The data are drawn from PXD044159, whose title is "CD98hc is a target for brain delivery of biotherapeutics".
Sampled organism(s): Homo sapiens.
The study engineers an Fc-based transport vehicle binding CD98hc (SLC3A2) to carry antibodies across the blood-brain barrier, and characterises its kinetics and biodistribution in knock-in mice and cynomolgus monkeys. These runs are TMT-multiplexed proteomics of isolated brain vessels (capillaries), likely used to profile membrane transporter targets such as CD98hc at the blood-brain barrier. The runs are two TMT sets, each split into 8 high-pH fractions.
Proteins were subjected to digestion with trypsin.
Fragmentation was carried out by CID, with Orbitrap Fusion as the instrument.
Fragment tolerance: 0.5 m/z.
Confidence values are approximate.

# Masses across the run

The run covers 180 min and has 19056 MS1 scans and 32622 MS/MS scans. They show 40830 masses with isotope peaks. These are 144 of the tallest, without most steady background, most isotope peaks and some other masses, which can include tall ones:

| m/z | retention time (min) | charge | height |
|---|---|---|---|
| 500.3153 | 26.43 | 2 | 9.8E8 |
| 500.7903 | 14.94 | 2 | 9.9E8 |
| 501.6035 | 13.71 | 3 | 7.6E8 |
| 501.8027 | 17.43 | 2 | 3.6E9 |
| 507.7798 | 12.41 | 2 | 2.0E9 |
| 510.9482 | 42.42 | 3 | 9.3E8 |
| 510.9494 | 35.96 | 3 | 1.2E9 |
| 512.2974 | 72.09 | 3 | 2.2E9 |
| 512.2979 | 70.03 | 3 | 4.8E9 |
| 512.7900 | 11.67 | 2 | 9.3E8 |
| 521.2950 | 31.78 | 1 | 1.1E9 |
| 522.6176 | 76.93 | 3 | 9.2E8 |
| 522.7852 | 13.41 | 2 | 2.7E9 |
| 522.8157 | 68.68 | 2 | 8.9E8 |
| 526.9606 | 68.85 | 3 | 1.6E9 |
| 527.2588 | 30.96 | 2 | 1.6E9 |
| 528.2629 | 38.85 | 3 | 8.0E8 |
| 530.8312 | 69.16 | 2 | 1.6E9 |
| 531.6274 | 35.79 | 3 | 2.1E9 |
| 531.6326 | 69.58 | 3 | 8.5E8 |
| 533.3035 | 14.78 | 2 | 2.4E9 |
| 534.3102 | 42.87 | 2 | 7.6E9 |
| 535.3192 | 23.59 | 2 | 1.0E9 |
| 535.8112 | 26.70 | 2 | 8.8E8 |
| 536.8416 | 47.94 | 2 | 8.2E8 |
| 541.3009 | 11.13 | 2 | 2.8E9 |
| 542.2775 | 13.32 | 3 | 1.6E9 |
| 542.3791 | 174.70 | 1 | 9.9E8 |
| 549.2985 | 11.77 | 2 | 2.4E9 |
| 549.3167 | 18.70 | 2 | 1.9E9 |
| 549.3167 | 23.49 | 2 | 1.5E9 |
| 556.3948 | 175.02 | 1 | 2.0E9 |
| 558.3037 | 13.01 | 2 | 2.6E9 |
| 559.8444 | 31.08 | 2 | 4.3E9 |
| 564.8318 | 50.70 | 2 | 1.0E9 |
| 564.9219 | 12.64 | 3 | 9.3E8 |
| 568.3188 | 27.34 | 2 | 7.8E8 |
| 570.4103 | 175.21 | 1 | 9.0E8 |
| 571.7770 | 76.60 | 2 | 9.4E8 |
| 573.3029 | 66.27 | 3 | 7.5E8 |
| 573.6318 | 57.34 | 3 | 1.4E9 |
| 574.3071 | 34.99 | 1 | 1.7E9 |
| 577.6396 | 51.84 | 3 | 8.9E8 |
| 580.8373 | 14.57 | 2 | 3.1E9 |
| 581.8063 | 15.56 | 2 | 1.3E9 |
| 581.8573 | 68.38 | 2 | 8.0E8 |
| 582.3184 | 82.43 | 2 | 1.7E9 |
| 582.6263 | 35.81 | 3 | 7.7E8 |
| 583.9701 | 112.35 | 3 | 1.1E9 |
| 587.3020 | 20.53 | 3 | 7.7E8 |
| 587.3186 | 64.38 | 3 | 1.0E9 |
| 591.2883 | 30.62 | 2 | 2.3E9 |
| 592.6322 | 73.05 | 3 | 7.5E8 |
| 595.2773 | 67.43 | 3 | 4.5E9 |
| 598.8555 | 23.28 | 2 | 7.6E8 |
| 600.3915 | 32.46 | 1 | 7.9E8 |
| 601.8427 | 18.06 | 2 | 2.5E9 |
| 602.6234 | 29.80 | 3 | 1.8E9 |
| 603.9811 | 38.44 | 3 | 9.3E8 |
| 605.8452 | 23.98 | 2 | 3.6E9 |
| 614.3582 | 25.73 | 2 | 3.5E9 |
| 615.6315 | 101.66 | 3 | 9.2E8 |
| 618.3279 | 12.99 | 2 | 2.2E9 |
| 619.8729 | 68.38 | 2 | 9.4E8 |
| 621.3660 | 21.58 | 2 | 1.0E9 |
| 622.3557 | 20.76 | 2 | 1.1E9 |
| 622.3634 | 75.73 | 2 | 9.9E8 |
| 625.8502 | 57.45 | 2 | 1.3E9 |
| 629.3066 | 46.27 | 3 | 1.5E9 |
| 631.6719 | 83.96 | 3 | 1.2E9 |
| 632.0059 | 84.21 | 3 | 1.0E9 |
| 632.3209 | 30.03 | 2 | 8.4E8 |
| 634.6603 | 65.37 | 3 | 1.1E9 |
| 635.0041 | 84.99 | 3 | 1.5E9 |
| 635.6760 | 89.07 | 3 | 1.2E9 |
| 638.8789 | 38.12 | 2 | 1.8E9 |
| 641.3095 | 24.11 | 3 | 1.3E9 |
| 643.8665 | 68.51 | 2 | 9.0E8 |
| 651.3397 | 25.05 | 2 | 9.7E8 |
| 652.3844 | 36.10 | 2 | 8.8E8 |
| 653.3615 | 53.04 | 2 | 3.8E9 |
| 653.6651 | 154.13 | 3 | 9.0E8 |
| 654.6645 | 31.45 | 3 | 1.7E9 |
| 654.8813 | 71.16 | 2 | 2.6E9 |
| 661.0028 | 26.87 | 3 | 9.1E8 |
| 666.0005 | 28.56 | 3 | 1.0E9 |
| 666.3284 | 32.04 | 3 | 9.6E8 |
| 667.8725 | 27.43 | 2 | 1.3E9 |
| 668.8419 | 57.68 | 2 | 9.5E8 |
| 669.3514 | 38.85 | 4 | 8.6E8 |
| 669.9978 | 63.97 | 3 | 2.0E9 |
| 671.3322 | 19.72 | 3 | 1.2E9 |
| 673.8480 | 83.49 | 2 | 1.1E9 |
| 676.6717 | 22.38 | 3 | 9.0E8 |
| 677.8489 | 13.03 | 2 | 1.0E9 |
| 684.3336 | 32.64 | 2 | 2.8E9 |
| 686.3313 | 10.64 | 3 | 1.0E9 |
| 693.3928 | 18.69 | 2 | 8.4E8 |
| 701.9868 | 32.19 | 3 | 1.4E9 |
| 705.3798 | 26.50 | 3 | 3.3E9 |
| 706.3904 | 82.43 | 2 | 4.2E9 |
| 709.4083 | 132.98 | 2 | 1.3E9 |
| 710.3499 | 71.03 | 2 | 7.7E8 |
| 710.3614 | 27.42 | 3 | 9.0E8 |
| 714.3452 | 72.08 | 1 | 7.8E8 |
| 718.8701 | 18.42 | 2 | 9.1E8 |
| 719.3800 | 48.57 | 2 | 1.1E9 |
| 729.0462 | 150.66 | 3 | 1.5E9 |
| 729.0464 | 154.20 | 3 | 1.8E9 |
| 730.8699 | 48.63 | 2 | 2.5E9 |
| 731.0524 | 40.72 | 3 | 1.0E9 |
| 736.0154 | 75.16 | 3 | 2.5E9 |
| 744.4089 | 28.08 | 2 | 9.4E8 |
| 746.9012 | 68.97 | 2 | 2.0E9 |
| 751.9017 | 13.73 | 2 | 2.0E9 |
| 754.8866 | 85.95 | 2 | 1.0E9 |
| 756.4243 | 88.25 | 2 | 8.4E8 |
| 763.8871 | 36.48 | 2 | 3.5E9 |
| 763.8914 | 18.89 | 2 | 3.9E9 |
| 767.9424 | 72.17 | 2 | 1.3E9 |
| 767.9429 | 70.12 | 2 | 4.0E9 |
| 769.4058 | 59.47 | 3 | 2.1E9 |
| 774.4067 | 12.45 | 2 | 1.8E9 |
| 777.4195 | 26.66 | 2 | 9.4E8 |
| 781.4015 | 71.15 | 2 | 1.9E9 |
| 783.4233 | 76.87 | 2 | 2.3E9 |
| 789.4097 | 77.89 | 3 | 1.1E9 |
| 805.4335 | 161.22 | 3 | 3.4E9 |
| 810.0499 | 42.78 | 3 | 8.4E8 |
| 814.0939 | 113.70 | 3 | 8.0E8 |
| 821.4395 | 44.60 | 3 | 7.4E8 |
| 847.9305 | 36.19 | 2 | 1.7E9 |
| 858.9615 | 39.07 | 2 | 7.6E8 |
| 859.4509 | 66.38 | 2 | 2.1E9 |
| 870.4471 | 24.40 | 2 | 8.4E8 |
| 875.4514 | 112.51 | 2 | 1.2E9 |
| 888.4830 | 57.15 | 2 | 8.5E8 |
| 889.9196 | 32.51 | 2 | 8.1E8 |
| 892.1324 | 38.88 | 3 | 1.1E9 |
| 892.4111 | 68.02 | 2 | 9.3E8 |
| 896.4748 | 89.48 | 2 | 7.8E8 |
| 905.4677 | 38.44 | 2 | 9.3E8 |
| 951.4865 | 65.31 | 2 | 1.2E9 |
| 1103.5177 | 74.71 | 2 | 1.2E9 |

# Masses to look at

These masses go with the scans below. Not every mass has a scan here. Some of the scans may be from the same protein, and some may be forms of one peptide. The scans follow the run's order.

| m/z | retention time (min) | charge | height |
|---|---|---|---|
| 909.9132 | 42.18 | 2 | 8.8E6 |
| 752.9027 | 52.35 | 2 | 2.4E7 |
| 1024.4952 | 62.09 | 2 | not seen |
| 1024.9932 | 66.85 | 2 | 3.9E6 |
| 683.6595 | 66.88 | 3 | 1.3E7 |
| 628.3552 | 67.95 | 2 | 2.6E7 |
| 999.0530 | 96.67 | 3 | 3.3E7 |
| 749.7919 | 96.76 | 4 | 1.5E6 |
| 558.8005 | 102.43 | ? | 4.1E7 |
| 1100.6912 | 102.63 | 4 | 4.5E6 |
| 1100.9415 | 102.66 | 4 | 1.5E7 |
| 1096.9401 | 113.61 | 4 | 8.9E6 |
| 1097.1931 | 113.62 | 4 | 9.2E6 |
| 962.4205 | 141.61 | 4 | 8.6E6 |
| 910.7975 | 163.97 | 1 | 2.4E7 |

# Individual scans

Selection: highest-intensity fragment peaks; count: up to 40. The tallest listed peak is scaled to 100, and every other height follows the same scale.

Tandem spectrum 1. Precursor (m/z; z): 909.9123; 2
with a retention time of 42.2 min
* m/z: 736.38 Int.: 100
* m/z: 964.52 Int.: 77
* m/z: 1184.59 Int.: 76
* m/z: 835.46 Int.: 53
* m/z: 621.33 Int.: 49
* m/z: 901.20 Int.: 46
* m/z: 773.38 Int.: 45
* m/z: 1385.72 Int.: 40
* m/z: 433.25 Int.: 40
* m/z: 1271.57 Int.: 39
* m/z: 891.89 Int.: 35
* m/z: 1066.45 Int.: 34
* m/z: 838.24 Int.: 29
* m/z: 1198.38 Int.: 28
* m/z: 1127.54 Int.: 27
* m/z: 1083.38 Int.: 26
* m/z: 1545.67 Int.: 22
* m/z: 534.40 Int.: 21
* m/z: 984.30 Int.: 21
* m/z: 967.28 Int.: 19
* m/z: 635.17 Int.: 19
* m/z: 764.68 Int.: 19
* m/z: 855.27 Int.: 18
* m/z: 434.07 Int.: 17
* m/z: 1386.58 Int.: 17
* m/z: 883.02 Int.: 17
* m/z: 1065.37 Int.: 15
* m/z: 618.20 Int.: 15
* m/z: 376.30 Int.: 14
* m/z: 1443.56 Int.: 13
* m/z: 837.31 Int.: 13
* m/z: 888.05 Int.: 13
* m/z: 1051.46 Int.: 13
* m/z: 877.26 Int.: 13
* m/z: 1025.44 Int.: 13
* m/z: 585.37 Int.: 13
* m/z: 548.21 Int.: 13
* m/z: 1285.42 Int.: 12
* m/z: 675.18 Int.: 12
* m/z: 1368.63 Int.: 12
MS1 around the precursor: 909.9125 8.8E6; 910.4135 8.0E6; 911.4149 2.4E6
Peak identities:
y(1) +K[TMT6plex] 376.30
y(2) +G 433.25
y(3) +T 534.40
y(4) +S 621.33
y(5) +D 736.38
y(6) +V 835.46
y(7) +E 964.52
y(8) +Y 1127.54
y(9) +G 1184.59
y(10) +S 1271.57
y(11) +N 1385.72
y(12) +C[Carbamidomethyl] 1545.67
y(12) 2+ 773.38
b(3) +C[Carbamidomethyl]IC[Carbamidomethyl] 434.07
b(4) +N 548.21
b(5) +S 635.17
b(7) +GY 855.27
b(8) +E 984.30
b(9) +V 1083.38
b(10) +D 1198.38
b(11) +S 1285.42
b(13) +TG 1443.56
y(11)-NH3 1368.63
b(5)-NH3 618.20
b(6)-NH3 675.18
b(7)-H2O 837.31
b(7)-NH3 838.24
b(8)-NH3 967.28
b(9)-H2O 1065.37
p-H2O 2+ 901.20
Matches:
- C[Carbamidomethyl]IC[Carbamidomethyl]NSGYEVDSTGK[TMT6plex] (secure)

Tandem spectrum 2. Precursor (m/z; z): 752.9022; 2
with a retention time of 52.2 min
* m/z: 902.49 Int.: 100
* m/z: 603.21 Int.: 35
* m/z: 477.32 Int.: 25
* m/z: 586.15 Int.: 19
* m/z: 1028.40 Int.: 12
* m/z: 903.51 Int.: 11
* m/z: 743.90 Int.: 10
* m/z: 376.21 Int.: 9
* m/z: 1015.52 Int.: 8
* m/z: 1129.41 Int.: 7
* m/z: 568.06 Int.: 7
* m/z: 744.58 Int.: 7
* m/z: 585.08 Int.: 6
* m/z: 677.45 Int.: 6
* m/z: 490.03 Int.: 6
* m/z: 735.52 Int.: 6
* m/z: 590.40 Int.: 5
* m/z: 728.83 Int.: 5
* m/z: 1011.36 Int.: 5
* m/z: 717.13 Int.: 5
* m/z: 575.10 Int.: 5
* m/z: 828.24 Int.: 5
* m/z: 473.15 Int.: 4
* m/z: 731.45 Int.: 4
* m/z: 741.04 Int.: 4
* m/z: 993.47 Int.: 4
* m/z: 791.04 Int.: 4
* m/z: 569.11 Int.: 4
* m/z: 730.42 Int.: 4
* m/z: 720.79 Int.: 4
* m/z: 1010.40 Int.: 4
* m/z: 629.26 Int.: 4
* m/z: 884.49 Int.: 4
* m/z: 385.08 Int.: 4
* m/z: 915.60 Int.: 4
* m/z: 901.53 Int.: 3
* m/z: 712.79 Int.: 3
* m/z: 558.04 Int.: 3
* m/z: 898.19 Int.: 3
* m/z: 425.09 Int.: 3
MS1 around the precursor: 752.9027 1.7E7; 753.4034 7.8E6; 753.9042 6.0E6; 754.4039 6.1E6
Peak identities:
y(1) +K[TMT6plex] 376.21
y(2) +T 477.32
y(3) +I 590.40
y(4) +S 677.45
y(6) +PQ 902.49
y(7) +L 1015.52
b(4) 490.03
b(5) +L 603.21
b(7) +PQ 828.24
b(9) +SI 1028.40
b(10) +T 1129.41
y(6)-H2O 884.49
b(4)-NH3 473.15
b(5)-H2O 585.08
b(5)-NH3 586.15
b(8)-NH3 898.19
b(9)-H2O 1010.40
b(9)-NH3 1011.36
p-H2O 2+ 743.90
y(6) iso1 903.51
Matches:
- C[Carbamidomethyl]SNQLPQSITK[TMT6plex] (secure)

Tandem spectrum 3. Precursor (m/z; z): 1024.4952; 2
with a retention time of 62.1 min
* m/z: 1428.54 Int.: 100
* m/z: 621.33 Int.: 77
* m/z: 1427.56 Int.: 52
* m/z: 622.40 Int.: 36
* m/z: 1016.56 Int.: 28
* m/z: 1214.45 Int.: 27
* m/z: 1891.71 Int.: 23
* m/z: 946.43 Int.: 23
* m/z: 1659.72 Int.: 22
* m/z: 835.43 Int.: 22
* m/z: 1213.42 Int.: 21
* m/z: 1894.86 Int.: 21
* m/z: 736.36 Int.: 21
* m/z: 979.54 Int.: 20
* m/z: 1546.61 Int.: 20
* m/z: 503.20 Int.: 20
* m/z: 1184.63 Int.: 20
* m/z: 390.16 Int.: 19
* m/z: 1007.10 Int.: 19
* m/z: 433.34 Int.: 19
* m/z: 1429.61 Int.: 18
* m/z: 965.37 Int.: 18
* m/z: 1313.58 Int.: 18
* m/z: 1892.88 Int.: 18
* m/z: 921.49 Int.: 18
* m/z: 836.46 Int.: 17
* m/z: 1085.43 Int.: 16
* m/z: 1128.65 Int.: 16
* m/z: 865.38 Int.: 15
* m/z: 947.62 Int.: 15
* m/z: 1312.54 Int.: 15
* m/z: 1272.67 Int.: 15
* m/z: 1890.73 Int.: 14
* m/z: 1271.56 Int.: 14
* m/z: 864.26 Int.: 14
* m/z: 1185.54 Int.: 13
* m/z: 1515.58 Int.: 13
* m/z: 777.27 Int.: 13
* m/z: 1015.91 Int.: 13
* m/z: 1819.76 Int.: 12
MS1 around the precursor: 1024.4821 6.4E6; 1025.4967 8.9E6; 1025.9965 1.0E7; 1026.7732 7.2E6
Compared with scan 1, this peptide measures about 229.17 Da heavier. Shared peaks include that scan's y(2), y(4), y(5), y(6), y(9) and y(10). Shifted by that mass: scan 1's b(4) to 777.27, b(5) to 864.26, b(8) to 1213.42, b(9) to 1312.54, b(10) to 1427.56.
Peak identities:
y(2) +GK[TMT6plex] 433.34
y(4) +ST 621.33
y(5) +D 736.36
y(6) +V 835.43
y(9) +GYE 1184.63
y(10) +S 1271.56
b(1) +[TMT6plex]-C[Carbamidomethyl] 390.16
b(2) +I 503.20
b(4) +C[Carbamidomethyl]N 777.27
b(5) +S 864.26
b(6) +G 921.49
b(8) +YE 1213.42
b(9) +V 1312.54
b(10) +D 1427.56
y(7)-H2O 946.43
y(4) iso1 622.40
y(7)-H2O iso1 947.62
y(9) iso1 1185.54
Matches:
- [TMT6plex]-C[Carbamidomethyl]IC[Carbamidomethyl]NSGYEVDSTGK[TMT6plex] (secure)

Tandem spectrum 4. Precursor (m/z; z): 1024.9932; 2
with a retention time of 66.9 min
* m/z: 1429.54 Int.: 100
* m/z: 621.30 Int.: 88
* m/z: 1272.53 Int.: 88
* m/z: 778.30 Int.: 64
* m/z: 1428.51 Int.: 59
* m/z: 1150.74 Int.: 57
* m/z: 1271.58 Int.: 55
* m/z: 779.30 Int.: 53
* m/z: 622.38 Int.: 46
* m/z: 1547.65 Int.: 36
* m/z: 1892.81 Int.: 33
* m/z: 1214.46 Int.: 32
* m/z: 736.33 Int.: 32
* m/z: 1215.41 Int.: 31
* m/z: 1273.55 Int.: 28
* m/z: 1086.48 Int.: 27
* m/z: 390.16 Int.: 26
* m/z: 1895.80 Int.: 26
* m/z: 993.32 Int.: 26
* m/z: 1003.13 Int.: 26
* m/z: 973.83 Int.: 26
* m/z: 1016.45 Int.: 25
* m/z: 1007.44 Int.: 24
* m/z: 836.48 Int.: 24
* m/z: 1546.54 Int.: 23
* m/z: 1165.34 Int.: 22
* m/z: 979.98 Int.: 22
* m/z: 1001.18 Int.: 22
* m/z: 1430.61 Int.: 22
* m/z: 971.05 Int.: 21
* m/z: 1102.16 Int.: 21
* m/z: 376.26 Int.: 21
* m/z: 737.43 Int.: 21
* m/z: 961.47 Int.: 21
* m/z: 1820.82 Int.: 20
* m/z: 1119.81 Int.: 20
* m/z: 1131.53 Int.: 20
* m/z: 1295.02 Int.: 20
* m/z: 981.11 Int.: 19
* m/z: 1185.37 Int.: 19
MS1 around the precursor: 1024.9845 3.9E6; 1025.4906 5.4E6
Relative to scan 3, this peptide measures about 1.00 Da heavier. Shared peaks include scan 3's b(1), y(4), y(5) and y(10).
Peak identities:
y(1) +K[TMT6plex] 376.26
y(4) +STG 621.30
y(5) +D 736.33
y(10) 1271.58
y(12) +C[Carbamidomethyl]N[Deamidated] 1546.54
b(1) +[TMT6plex]-C[Carbamidomethyl] 390.16
b(4) +IC[Carbamidomethyl]N[Deamidated] 778.30
b(8) 1214.46
b(10) +VD 1428.51
y(4) iso1 622.38
b(8) iso1 1215.41
Matches:
- [TMT6plex]-C[Carbamidomethyl]IC[Carbamidomethyl]N[Deamidated]SGYEVDSTGK[TMT6plex] (probable)

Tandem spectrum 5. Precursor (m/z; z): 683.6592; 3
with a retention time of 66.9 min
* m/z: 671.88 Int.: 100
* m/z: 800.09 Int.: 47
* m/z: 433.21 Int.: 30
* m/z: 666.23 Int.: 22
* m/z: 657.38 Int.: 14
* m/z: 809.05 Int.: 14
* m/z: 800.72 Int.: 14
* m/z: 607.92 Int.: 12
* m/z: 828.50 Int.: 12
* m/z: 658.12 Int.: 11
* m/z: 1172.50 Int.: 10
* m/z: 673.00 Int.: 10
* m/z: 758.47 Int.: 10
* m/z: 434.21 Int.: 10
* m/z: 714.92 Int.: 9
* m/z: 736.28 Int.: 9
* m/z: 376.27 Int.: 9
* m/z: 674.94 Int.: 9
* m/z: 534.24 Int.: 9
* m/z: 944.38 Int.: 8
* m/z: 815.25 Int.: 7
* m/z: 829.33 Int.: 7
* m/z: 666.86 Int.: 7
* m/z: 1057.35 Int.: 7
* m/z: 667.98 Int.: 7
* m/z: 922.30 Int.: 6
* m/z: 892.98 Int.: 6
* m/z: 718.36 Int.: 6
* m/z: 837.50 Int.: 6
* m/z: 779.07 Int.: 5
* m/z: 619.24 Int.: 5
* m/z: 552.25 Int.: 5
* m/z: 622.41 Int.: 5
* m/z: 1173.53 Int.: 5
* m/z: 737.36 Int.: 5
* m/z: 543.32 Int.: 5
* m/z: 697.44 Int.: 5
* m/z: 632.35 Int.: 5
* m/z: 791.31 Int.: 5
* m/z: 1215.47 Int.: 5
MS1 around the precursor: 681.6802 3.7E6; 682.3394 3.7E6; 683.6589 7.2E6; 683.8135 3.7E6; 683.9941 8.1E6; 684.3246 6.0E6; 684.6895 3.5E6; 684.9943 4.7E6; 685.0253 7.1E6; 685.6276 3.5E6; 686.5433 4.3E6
Against scan 1, the neutral mass is about 230.15 Da heavier. Recurring here: scan 1's y(1), y(2), y(3) and y(5).
Peak identities:
y(1) +K[TMT6plex] 376.27
y(2) +G 433.21
y(3) +T 534.24
y(5) +DS 736.28
b(6) 922.30
b(7) 2+ +Y 543.32
b(8) 2+ +E 607.92
b(9) 2+ +V 657.38
b(10) 2+ +D 714.92
b(11) 2+ +S 758.47
b(12) 2+ +T 809.05
y(5)-H2O 718.36
b(12)-H2O 2+ 800.09
b(13)-H2O 2+ 828.50
y(2) iso1 434.21
y(5) iso1 737.36
Matches:
- [TMT6plex]-C[Carbamidomethyl]IC[Carbamidomethyl]N[Deamidated]SGYEVDSTGK[TMT6plex] (probable)

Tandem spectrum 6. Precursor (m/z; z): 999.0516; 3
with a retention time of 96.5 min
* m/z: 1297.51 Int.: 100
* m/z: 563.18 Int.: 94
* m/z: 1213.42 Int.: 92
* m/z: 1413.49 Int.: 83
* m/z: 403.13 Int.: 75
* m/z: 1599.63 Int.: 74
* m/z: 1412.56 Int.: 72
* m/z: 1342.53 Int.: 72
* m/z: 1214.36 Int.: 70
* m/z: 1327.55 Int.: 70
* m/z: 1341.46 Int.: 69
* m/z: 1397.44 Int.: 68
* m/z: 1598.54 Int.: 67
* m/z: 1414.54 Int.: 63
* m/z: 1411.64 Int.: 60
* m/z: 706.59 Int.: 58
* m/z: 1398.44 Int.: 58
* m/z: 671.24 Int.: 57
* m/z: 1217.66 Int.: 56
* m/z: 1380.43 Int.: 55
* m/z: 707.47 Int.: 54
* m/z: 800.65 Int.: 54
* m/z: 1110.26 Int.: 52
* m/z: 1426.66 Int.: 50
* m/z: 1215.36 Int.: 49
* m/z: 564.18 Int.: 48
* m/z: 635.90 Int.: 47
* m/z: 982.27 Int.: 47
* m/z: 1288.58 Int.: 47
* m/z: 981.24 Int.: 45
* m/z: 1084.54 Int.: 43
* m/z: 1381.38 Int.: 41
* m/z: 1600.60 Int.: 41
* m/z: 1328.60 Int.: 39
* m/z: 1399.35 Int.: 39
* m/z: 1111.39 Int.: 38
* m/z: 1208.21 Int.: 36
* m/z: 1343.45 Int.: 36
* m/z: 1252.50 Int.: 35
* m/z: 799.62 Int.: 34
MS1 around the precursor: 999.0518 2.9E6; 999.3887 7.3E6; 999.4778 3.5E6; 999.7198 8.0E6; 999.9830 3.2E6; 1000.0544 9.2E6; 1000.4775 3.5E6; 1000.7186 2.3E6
Peak identities:
y(3) +PMR 403.13
y(4) +C[Carbamidomethyl] 563.18
y(7) +C[Carbamidomethyl]EE 981.24
y(8) +E 1110.26
y(11) +GTE 1397.44
b(8) 1213.42
b(10) +GA 1341.46
b(11) +A 1412.56
b(11) 2+ 706.59
b(12) +W 1598.54
b(12) 2+ 799.62
y(8) iso1 1111.39
b(8) iso1 1214.36
b(10) iso1 1342.53
y(11) iso1 1398.44
b(12) iso1 1599.63
Matches:
- [TMT6plex]-MDAC[Carbamidomethyl]C[Carbamidomethyl]C[Carbamidomethyl]SVGAAWGTEEC[Carbamidomethyl]EEC[Carbamidomethyl]PMR (probable)

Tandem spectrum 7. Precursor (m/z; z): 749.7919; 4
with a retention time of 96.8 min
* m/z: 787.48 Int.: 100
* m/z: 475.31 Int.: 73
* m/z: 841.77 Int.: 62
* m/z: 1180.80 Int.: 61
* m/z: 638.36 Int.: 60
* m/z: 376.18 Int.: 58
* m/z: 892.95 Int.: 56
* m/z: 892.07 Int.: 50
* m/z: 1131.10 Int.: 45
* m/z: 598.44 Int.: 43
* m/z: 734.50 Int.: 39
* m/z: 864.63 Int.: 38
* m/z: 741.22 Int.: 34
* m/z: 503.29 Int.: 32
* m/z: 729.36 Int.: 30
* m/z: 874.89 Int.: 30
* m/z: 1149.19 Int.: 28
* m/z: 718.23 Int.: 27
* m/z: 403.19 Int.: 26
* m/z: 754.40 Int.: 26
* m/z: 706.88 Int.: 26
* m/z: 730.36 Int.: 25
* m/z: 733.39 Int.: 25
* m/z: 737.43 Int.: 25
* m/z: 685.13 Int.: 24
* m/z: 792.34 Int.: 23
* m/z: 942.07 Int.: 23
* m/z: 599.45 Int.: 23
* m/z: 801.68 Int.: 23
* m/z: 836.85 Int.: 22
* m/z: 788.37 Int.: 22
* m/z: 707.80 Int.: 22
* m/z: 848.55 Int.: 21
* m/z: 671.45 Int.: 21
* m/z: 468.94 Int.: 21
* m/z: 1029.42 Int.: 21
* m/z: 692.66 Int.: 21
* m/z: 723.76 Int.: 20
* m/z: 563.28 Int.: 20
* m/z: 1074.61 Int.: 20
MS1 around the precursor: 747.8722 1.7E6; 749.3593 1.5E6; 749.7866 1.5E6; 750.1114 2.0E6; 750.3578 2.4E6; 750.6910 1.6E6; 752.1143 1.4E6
Peak identities:
y(3) +PMR 403.19
y(4) +C[Carbamidomethyl] 563.28
y(12) 2+ 792.34
y(15) 2+ +GAA 892.07
b(11) 2+ 706.88
Matches:
- [TMT6plex]-MDAC[Carbamidomethyl]C[Carbamidomethyl]C[Carbamidomethyl]SVGAAWGTEEC[Carbamidomethyl]EEC[Carbamidomethyl]PMR isolated at M+1 (probable)

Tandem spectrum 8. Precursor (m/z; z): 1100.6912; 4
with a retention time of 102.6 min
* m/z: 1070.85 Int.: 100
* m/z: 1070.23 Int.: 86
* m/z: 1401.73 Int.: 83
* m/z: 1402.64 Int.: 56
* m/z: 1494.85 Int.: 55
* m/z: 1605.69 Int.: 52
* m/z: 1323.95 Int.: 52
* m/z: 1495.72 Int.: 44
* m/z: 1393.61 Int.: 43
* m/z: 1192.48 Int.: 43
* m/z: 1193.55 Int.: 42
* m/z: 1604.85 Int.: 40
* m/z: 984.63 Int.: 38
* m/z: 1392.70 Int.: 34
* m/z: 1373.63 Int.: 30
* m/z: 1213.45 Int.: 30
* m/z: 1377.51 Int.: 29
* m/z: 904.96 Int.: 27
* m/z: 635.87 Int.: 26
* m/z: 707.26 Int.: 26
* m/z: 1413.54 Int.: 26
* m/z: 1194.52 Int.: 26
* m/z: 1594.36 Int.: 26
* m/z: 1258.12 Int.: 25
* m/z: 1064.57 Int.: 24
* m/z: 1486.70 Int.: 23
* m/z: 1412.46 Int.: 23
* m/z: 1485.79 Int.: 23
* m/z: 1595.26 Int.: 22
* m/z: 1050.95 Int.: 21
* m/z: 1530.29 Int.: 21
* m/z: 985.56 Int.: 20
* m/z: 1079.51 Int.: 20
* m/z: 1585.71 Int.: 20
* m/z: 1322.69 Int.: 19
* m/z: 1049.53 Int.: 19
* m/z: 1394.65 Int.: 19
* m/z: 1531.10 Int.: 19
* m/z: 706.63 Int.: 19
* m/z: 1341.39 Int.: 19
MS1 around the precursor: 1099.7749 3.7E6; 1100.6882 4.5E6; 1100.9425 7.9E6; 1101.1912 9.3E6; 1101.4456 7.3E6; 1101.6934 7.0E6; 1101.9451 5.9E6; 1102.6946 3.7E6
Against scan 6, the neutral mass is about 1404.60 Da heavier. Shared peaks include that scan's b(8), b(10) and b(11).
Peak identities:
y(9) 1192.48
y(15) 2+ 984.63
y(19) 2+ 1258.12
y(20) 2+ +E 1322.69
y(22) 2+ +GT 1401.73
y(23) 2+ +W 1494.85
y(24) 2+ +A 1530.29
y(26) 2+ +GA 1594.36
b(4) 707.26
b(8) 1213.45
b(9) 2+ +G 635.87
b(10) +A 1341.39
b(11) +A 1412.46
b(25) 2+ 1604.85
y(23)-H2O 2+ 1485.79
b(11) iso1 1413.54
Matches:
- [TMT6plex]-MDAC[Carbamidomethyl]C[Carbamidomethyl]C[Carbamidomethyl]SVGAAWGTEEC[Carbamidomethyl]EEC[Carbamidomethyl]PM[Oxidation]RNTPEYEELC[Carbamidomethyl]PR (probable)

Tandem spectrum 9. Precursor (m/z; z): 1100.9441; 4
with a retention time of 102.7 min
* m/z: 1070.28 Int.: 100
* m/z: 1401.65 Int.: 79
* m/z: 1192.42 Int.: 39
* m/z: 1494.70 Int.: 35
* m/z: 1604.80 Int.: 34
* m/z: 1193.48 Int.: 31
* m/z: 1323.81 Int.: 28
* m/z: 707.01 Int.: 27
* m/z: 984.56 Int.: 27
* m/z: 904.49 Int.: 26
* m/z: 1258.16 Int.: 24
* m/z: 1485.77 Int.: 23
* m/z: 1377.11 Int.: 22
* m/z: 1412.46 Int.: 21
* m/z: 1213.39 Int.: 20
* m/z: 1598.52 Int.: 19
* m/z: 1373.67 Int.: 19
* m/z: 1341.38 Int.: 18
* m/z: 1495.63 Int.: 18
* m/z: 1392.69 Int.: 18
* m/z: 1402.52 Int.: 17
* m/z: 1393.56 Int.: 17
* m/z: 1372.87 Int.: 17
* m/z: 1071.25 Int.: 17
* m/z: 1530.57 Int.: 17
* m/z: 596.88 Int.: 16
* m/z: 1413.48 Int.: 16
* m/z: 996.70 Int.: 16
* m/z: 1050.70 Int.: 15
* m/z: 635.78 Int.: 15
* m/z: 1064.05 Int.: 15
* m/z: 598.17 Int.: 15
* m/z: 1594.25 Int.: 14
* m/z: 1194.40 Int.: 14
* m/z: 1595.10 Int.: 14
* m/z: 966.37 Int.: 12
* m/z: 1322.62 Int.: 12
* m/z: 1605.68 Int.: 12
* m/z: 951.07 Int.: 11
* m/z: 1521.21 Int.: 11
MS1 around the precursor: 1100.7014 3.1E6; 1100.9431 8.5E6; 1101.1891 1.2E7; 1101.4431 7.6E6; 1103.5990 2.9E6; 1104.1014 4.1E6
Peak identities:
y(7) 966.37
y(9) +PE 1192.42
y(9) 2+ 596.88
y(14) 2+ 904.49
y(15) 2+ +C[Carbamidomethyl] 984.56
y(19) 2+ 1258.16
y(20) 2+ +E 1322.62
y(21) 2+ +T 1372.87
y(22) 2+ +G 1401.65
y(23) 2+ +W 1494.70
y(23) 3+ 996.70
y(24) 2+ +A 1530.57
y(26) 2+ +GA 1594.25
b(8) 1213.39
b(9) 2+ +G 635.78
b(10) +A 1341.38
b(11) +A 1412.46
b(12) +W 1598.52
b(25) 2+ 1604.80
y(22)-H2O 2+ 1392.69
y(24)-H2O 2+ 1521.21
b(11) iso1 1413.48
Matches:
- [TMT6plex]-MDAC[Carbamidomethyl]C[Carbamidomethyl]C[Carbamidomethyl]SVGAAWGTEEC[Carbamidomethyl]EEC[Carbamidomethyl]PM[Oxidation]RNTPEYEELC[Carbamidomethyl]PR isolated at M+1 (uncertain)
- [TMT6plex]-MDAC[Carbamidomethyl]C[Carbamidomethyl]C[Carbamidomethyl]SVGAAWGTEEC[Carbamidomethyl]EEC[Carbamidomethyl]P[Oxidation]MRNTPEYEELC[Carbamidomethyl]PR isolated at M+1 (outside chance)

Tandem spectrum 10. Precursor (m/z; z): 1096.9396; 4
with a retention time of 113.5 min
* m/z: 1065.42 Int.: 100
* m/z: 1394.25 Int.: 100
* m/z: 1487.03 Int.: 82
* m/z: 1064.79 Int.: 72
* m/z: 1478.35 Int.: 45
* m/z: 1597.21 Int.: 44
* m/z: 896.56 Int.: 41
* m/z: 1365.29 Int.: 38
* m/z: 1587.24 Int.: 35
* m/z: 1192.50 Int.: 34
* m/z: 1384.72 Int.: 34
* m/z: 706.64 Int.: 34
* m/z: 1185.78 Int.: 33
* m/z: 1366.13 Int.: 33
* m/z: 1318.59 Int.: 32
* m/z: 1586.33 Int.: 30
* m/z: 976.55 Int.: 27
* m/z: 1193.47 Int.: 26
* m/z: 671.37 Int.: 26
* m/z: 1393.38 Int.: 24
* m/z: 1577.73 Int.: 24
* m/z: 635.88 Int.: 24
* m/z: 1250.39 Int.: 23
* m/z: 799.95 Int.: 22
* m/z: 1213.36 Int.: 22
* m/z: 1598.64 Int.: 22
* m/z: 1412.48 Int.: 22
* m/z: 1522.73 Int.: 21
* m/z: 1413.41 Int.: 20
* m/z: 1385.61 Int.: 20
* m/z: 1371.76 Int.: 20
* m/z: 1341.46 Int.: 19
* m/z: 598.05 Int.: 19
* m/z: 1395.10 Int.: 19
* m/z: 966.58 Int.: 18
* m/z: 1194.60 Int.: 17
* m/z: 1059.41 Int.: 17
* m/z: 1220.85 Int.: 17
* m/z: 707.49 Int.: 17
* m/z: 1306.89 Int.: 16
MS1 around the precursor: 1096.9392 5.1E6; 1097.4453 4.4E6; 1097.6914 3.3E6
Against scan 8, the neutral mass is about 15.01 Da lighter. The peaks in common include that scan's b(8), b(9) 2+, b(10), b(11) and y(9). Shifted by that mass, divided by the ion's charge: scan 8's b(25) 2+ to 1597.21, y(19) 2+ to 1250.39, y(22) 2+ to 1394.25, y(23) 2+ to 1487.03, y(24) 2+ to 1522.73.
Peak identities:
y(7) 966.58
y(9) +PE 1192.50
y(18) 2+ 1185.78
y(19) 2+ +E 1250.39
y(21) 2+ +TE 1365.29
y(22) 2+ +G 1394.25
y(23) 2+ +W 1487.03
y(24) 2+ +A 1522.73
b(8) 1213.36
b(9) 2+ +G 635.88
b(10) +A 1341.46
b(10) 2+ 671.37
b(11) +A 1412.48
b(12) +W 1598.64
b(12) 2+ 799.95
b(25) 2+ 1597.21
y(26)-H2O 2+ 1577.73
y(9) iso1 1193.47
b(11) iso1 1413.41
Matches:
- [TMT6plex]-MDAC[Carbamidomethyl]C[Carbamidomethyl]C[Carbamidomethyl]SVGAAWGTEEC[Carbamidomethyl]EEC[Carbamidomethyl]PMRN[Deamidated]TPEYEELC[Carbamidomethyl]PR (uncertain)
- [TMT6plex]-MDAC[Carbamidomethyl]C[Carbamidomethyl]C[Carbamidomethyl]SVGAAWGTEEC[Carbamidomethyl]EEC[Carbamidomethyl]PMRNTPEYEELC[Carbamidomethyl]PR isolated at M+1 (outside chance)

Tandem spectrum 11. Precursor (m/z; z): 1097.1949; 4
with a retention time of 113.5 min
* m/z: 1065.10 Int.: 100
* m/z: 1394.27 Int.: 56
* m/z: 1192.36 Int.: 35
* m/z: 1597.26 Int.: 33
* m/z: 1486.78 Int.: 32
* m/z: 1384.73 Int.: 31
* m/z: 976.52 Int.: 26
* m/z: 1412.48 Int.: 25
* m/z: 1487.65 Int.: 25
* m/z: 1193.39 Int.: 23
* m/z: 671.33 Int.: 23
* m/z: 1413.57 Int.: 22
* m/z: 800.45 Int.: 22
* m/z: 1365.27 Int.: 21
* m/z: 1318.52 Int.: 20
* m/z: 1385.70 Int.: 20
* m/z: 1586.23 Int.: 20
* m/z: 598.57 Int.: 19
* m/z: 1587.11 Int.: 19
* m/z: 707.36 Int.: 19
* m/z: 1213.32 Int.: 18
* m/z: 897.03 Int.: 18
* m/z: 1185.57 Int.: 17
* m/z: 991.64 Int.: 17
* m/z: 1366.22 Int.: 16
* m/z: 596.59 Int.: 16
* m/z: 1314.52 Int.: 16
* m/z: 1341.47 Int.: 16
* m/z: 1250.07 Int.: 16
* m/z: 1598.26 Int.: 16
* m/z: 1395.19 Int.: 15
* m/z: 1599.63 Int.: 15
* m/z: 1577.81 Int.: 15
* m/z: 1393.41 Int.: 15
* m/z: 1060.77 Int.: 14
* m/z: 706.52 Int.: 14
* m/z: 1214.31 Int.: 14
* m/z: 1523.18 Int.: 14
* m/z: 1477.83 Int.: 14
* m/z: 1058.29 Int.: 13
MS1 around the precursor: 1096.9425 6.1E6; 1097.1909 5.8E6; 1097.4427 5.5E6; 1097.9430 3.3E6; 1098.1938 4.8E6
Peak identities:
y(9) 1192.36
y(9) 2+ 596.59
y(15) 2+ 976.52
y(18) 2+ +C[Carbamidomethyl]EE 1185.57
y(19) 2+ +E 1250.07
y(20) 2+ +E 1314.52
y(21) 2+ +T 1365.27
y(22) 2+ +G 1393.41
y(23) 2+ +W 1486.78
y(23) 3+ 991.64
y(26) 2+ +GAA 1586.23
b(4) 707.36
b(8) 1213.32
b(10) +GA 1341.47
b(10) 2+ 671.33
b(11) +A 1412.48
y(22)-H2O 2+ 1384.73
y(9) iso1 1193.39
b(8) iso1 1214.31
b(11) iso1 1413.57
Matches:
- [TMT6plex]-MDAC[Carbamidomethyl]C[Carbamidomethyl]C[Carbamidomethyl]SVGAAWGTEEC[Carbamidomethyl]EEC[Carbamidomethyl]PMRNTPEYEELC[Carbamidomethyl]PR isolated at M+2 (probable)

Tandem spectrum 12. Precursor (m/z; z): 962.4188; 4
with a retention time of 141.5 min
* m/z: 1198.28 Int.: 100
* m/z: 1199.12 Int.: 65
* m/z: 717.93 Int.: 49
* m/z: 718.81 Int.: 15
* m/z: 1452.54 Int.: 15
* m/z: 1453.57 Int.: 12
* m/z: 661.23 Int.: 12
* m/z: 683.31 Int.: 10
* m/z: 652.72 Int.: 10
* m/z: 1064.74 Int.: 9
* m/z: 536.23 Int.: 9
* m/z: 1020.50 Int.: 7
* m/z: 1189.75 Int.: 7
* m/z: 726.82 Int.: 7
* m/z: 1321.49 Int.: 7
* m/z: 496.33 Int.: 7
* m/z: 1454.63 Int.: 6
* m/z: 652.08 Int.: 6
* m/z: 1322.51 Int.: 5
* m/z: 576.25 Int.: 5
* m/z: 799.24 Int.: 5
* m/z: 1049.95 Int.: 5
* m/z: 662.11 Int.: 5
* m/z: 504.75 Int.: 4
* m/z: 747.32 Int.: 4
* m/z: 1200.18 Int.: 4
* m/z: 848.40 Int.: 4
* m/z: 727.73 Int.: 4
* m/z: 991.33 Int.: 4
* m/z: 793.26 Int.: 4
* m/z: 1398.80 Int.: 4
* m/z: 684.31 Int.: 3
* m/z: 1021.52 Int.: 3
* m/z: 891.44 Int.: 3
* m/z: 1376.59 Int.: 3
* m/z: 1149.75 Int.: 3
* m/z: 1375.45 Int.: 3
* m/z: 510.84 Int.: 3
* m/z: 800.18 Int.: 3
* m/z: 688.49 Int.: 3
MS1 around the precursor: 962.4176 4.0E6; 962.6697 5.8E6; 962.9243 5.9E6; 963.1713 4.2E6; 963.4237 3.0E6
Peak identities:
y(2) +C[Carbamidomethyl]K[TMT6plex] 536.23
y(3) +F 683.31
y(6) +SSY 1020.50
y(6) 2+ 510.84
y(13) 2+ 891.44
y(16) 2+ +C[Carbamidomethyl]EG 1064.74
y(18) 2+ +GI 1149.75
y(19) 2+ +P 1198.28
b(4) 747.32
b(6) +DE 991.33
b(10) 1452.54
b(9)-H2O 1321.49
b(9)-H2O 2+ 661.23
y(3) iso1 684.31
y(6) iso1 1021.52
b(9)-H2O iso1 1322.51
b(10) iso1 1453.57
Matches:
- [TMT6plex]-C[Carbamidomethyl]EDIDEC[Carbamidomethyl]STIPGIC[Carbamidomethyl]EGGEC[Carbamidomethyl]TNTVSSYFC[Carbamidomethyl]K[TMT6plex] (probable)

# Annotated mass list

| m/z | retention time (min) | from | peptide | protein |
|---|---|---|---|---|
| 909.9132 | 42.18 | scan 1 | C[Carbamidomethyl]IC[Carbamidomethyl]NSGYEVDSTGK[TMT6plex] | FBN1 |
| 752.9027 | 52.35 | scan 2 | C[Carbamidomethyl]SNQLPQSITK[TMT6plex] | FBN1 |
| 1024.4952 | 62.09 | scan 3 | [TMT6plex]-C[Carbamidomethyl]IC[Carbamidomethyl]NSGYEVDSTGK[TMT6plex] | FBN1 |
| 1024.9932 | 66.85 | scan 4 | [TMT6plex]-C[Carbamidomethyl]IC[Carbamidomethyl]N[Deamidated]SGYEVDSTGK[TMT6plex] | FBN1 |
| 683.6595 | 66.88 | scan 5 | [TMT6plex]-C[Carbamidomethyl]IC[Carbamidomethyl]N[Deamidated]SGYEVDSTGK[TMT6plex] | FBN1 |
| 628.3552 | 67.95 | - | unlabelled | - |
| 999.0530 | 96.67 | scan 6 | [TMT6plex]-MDAC[Carbamidomethyl]C[Carbamidomethyl]C[Carbamidomethyl]SVGAAWGTEEC[Carbamidomethyl]EEC[Carbamidomethyl]PMR | FBN1 |
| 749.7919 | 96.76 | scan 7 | [TMT6plex]-MDAC[Carbamidomethyl]C[Carbamidomethyl]C[Carbamidomethyl]SVGAAWGTEEC[Carbamidomethyl]EEC[Carbamidomethyl]PMR isolated at M+1 | FBN1 |
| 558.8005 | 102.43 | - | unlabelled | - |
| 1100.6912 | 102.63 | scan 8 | [TMT6plex]-MDAC[Carbamidomethyl]C[Carbamidomethyl]C[Carbamidomethyl]SVGAAWGTEEC[Carbamidomethyl]EEC[Carbamidomethyl]PM[Oxidation]RNTPEYEELC[Carbamidomethyl]PR | FBN1 |
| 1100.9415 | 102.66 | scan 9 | [TMT6plex]-MDAC[Carbamidomethyl]C[Carbamidomethyl]C[Carbamidomethyl]SVGAAWGTEEC[Carbamidomethyl]EEC[Carbamidomethyl]PM[Oxidation]RNTPEYEELC[Carbamidomethyl]PR isolated at M+1 (site uncertain) | FBN1 |
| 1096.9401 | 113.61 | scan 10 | [TMT6plex]-MDAC[Carbamidomethyl]C[Carbamidomethyl]C[Carbamidomethyl]SVGAAWGTEEC[Carbamidomethyl]EEC[Carbamidomethyl]PMRN[Deamidated]TPEYEELC[Carbamidomethyl]PR (uncertain) | FBN1, if the peptide is right |
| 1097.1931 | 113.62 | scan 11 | [TMT6plex]-MDAC[Carbamidomethyl]C[Carbamidomethyl]C[Carbamidomethyl]SVGAAWGTEEC[Carbamidomethyl]EEC[Carbamidomethyl]PMRNTPEYEELC[Carbamidomethyl]PR isolated at M+2 | FBN1 |
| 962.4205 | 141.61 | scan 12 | [TMT6plex]-C[Carbamidomethyl]EDIDEC[Carbamidomethyl]STIPGIC[Carbamidomethyl]EGGEC[Carbamidomethyl]TNTVSSYFC[Carbamidomethyl]K[TMT6plex] | FBN1 |
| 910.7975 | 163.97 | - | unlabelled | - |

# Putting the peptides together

- Scans 1, 2, 3, 4, 5, 6, 7, 8, 9, 11 and 12: 5 peptides of Fibrillin-1 (FBN1, P35555). These scans cover residues 286-314, 345-355, 748-761 and 977-1010 of its 2871 residues. Scan 10 may belong here too.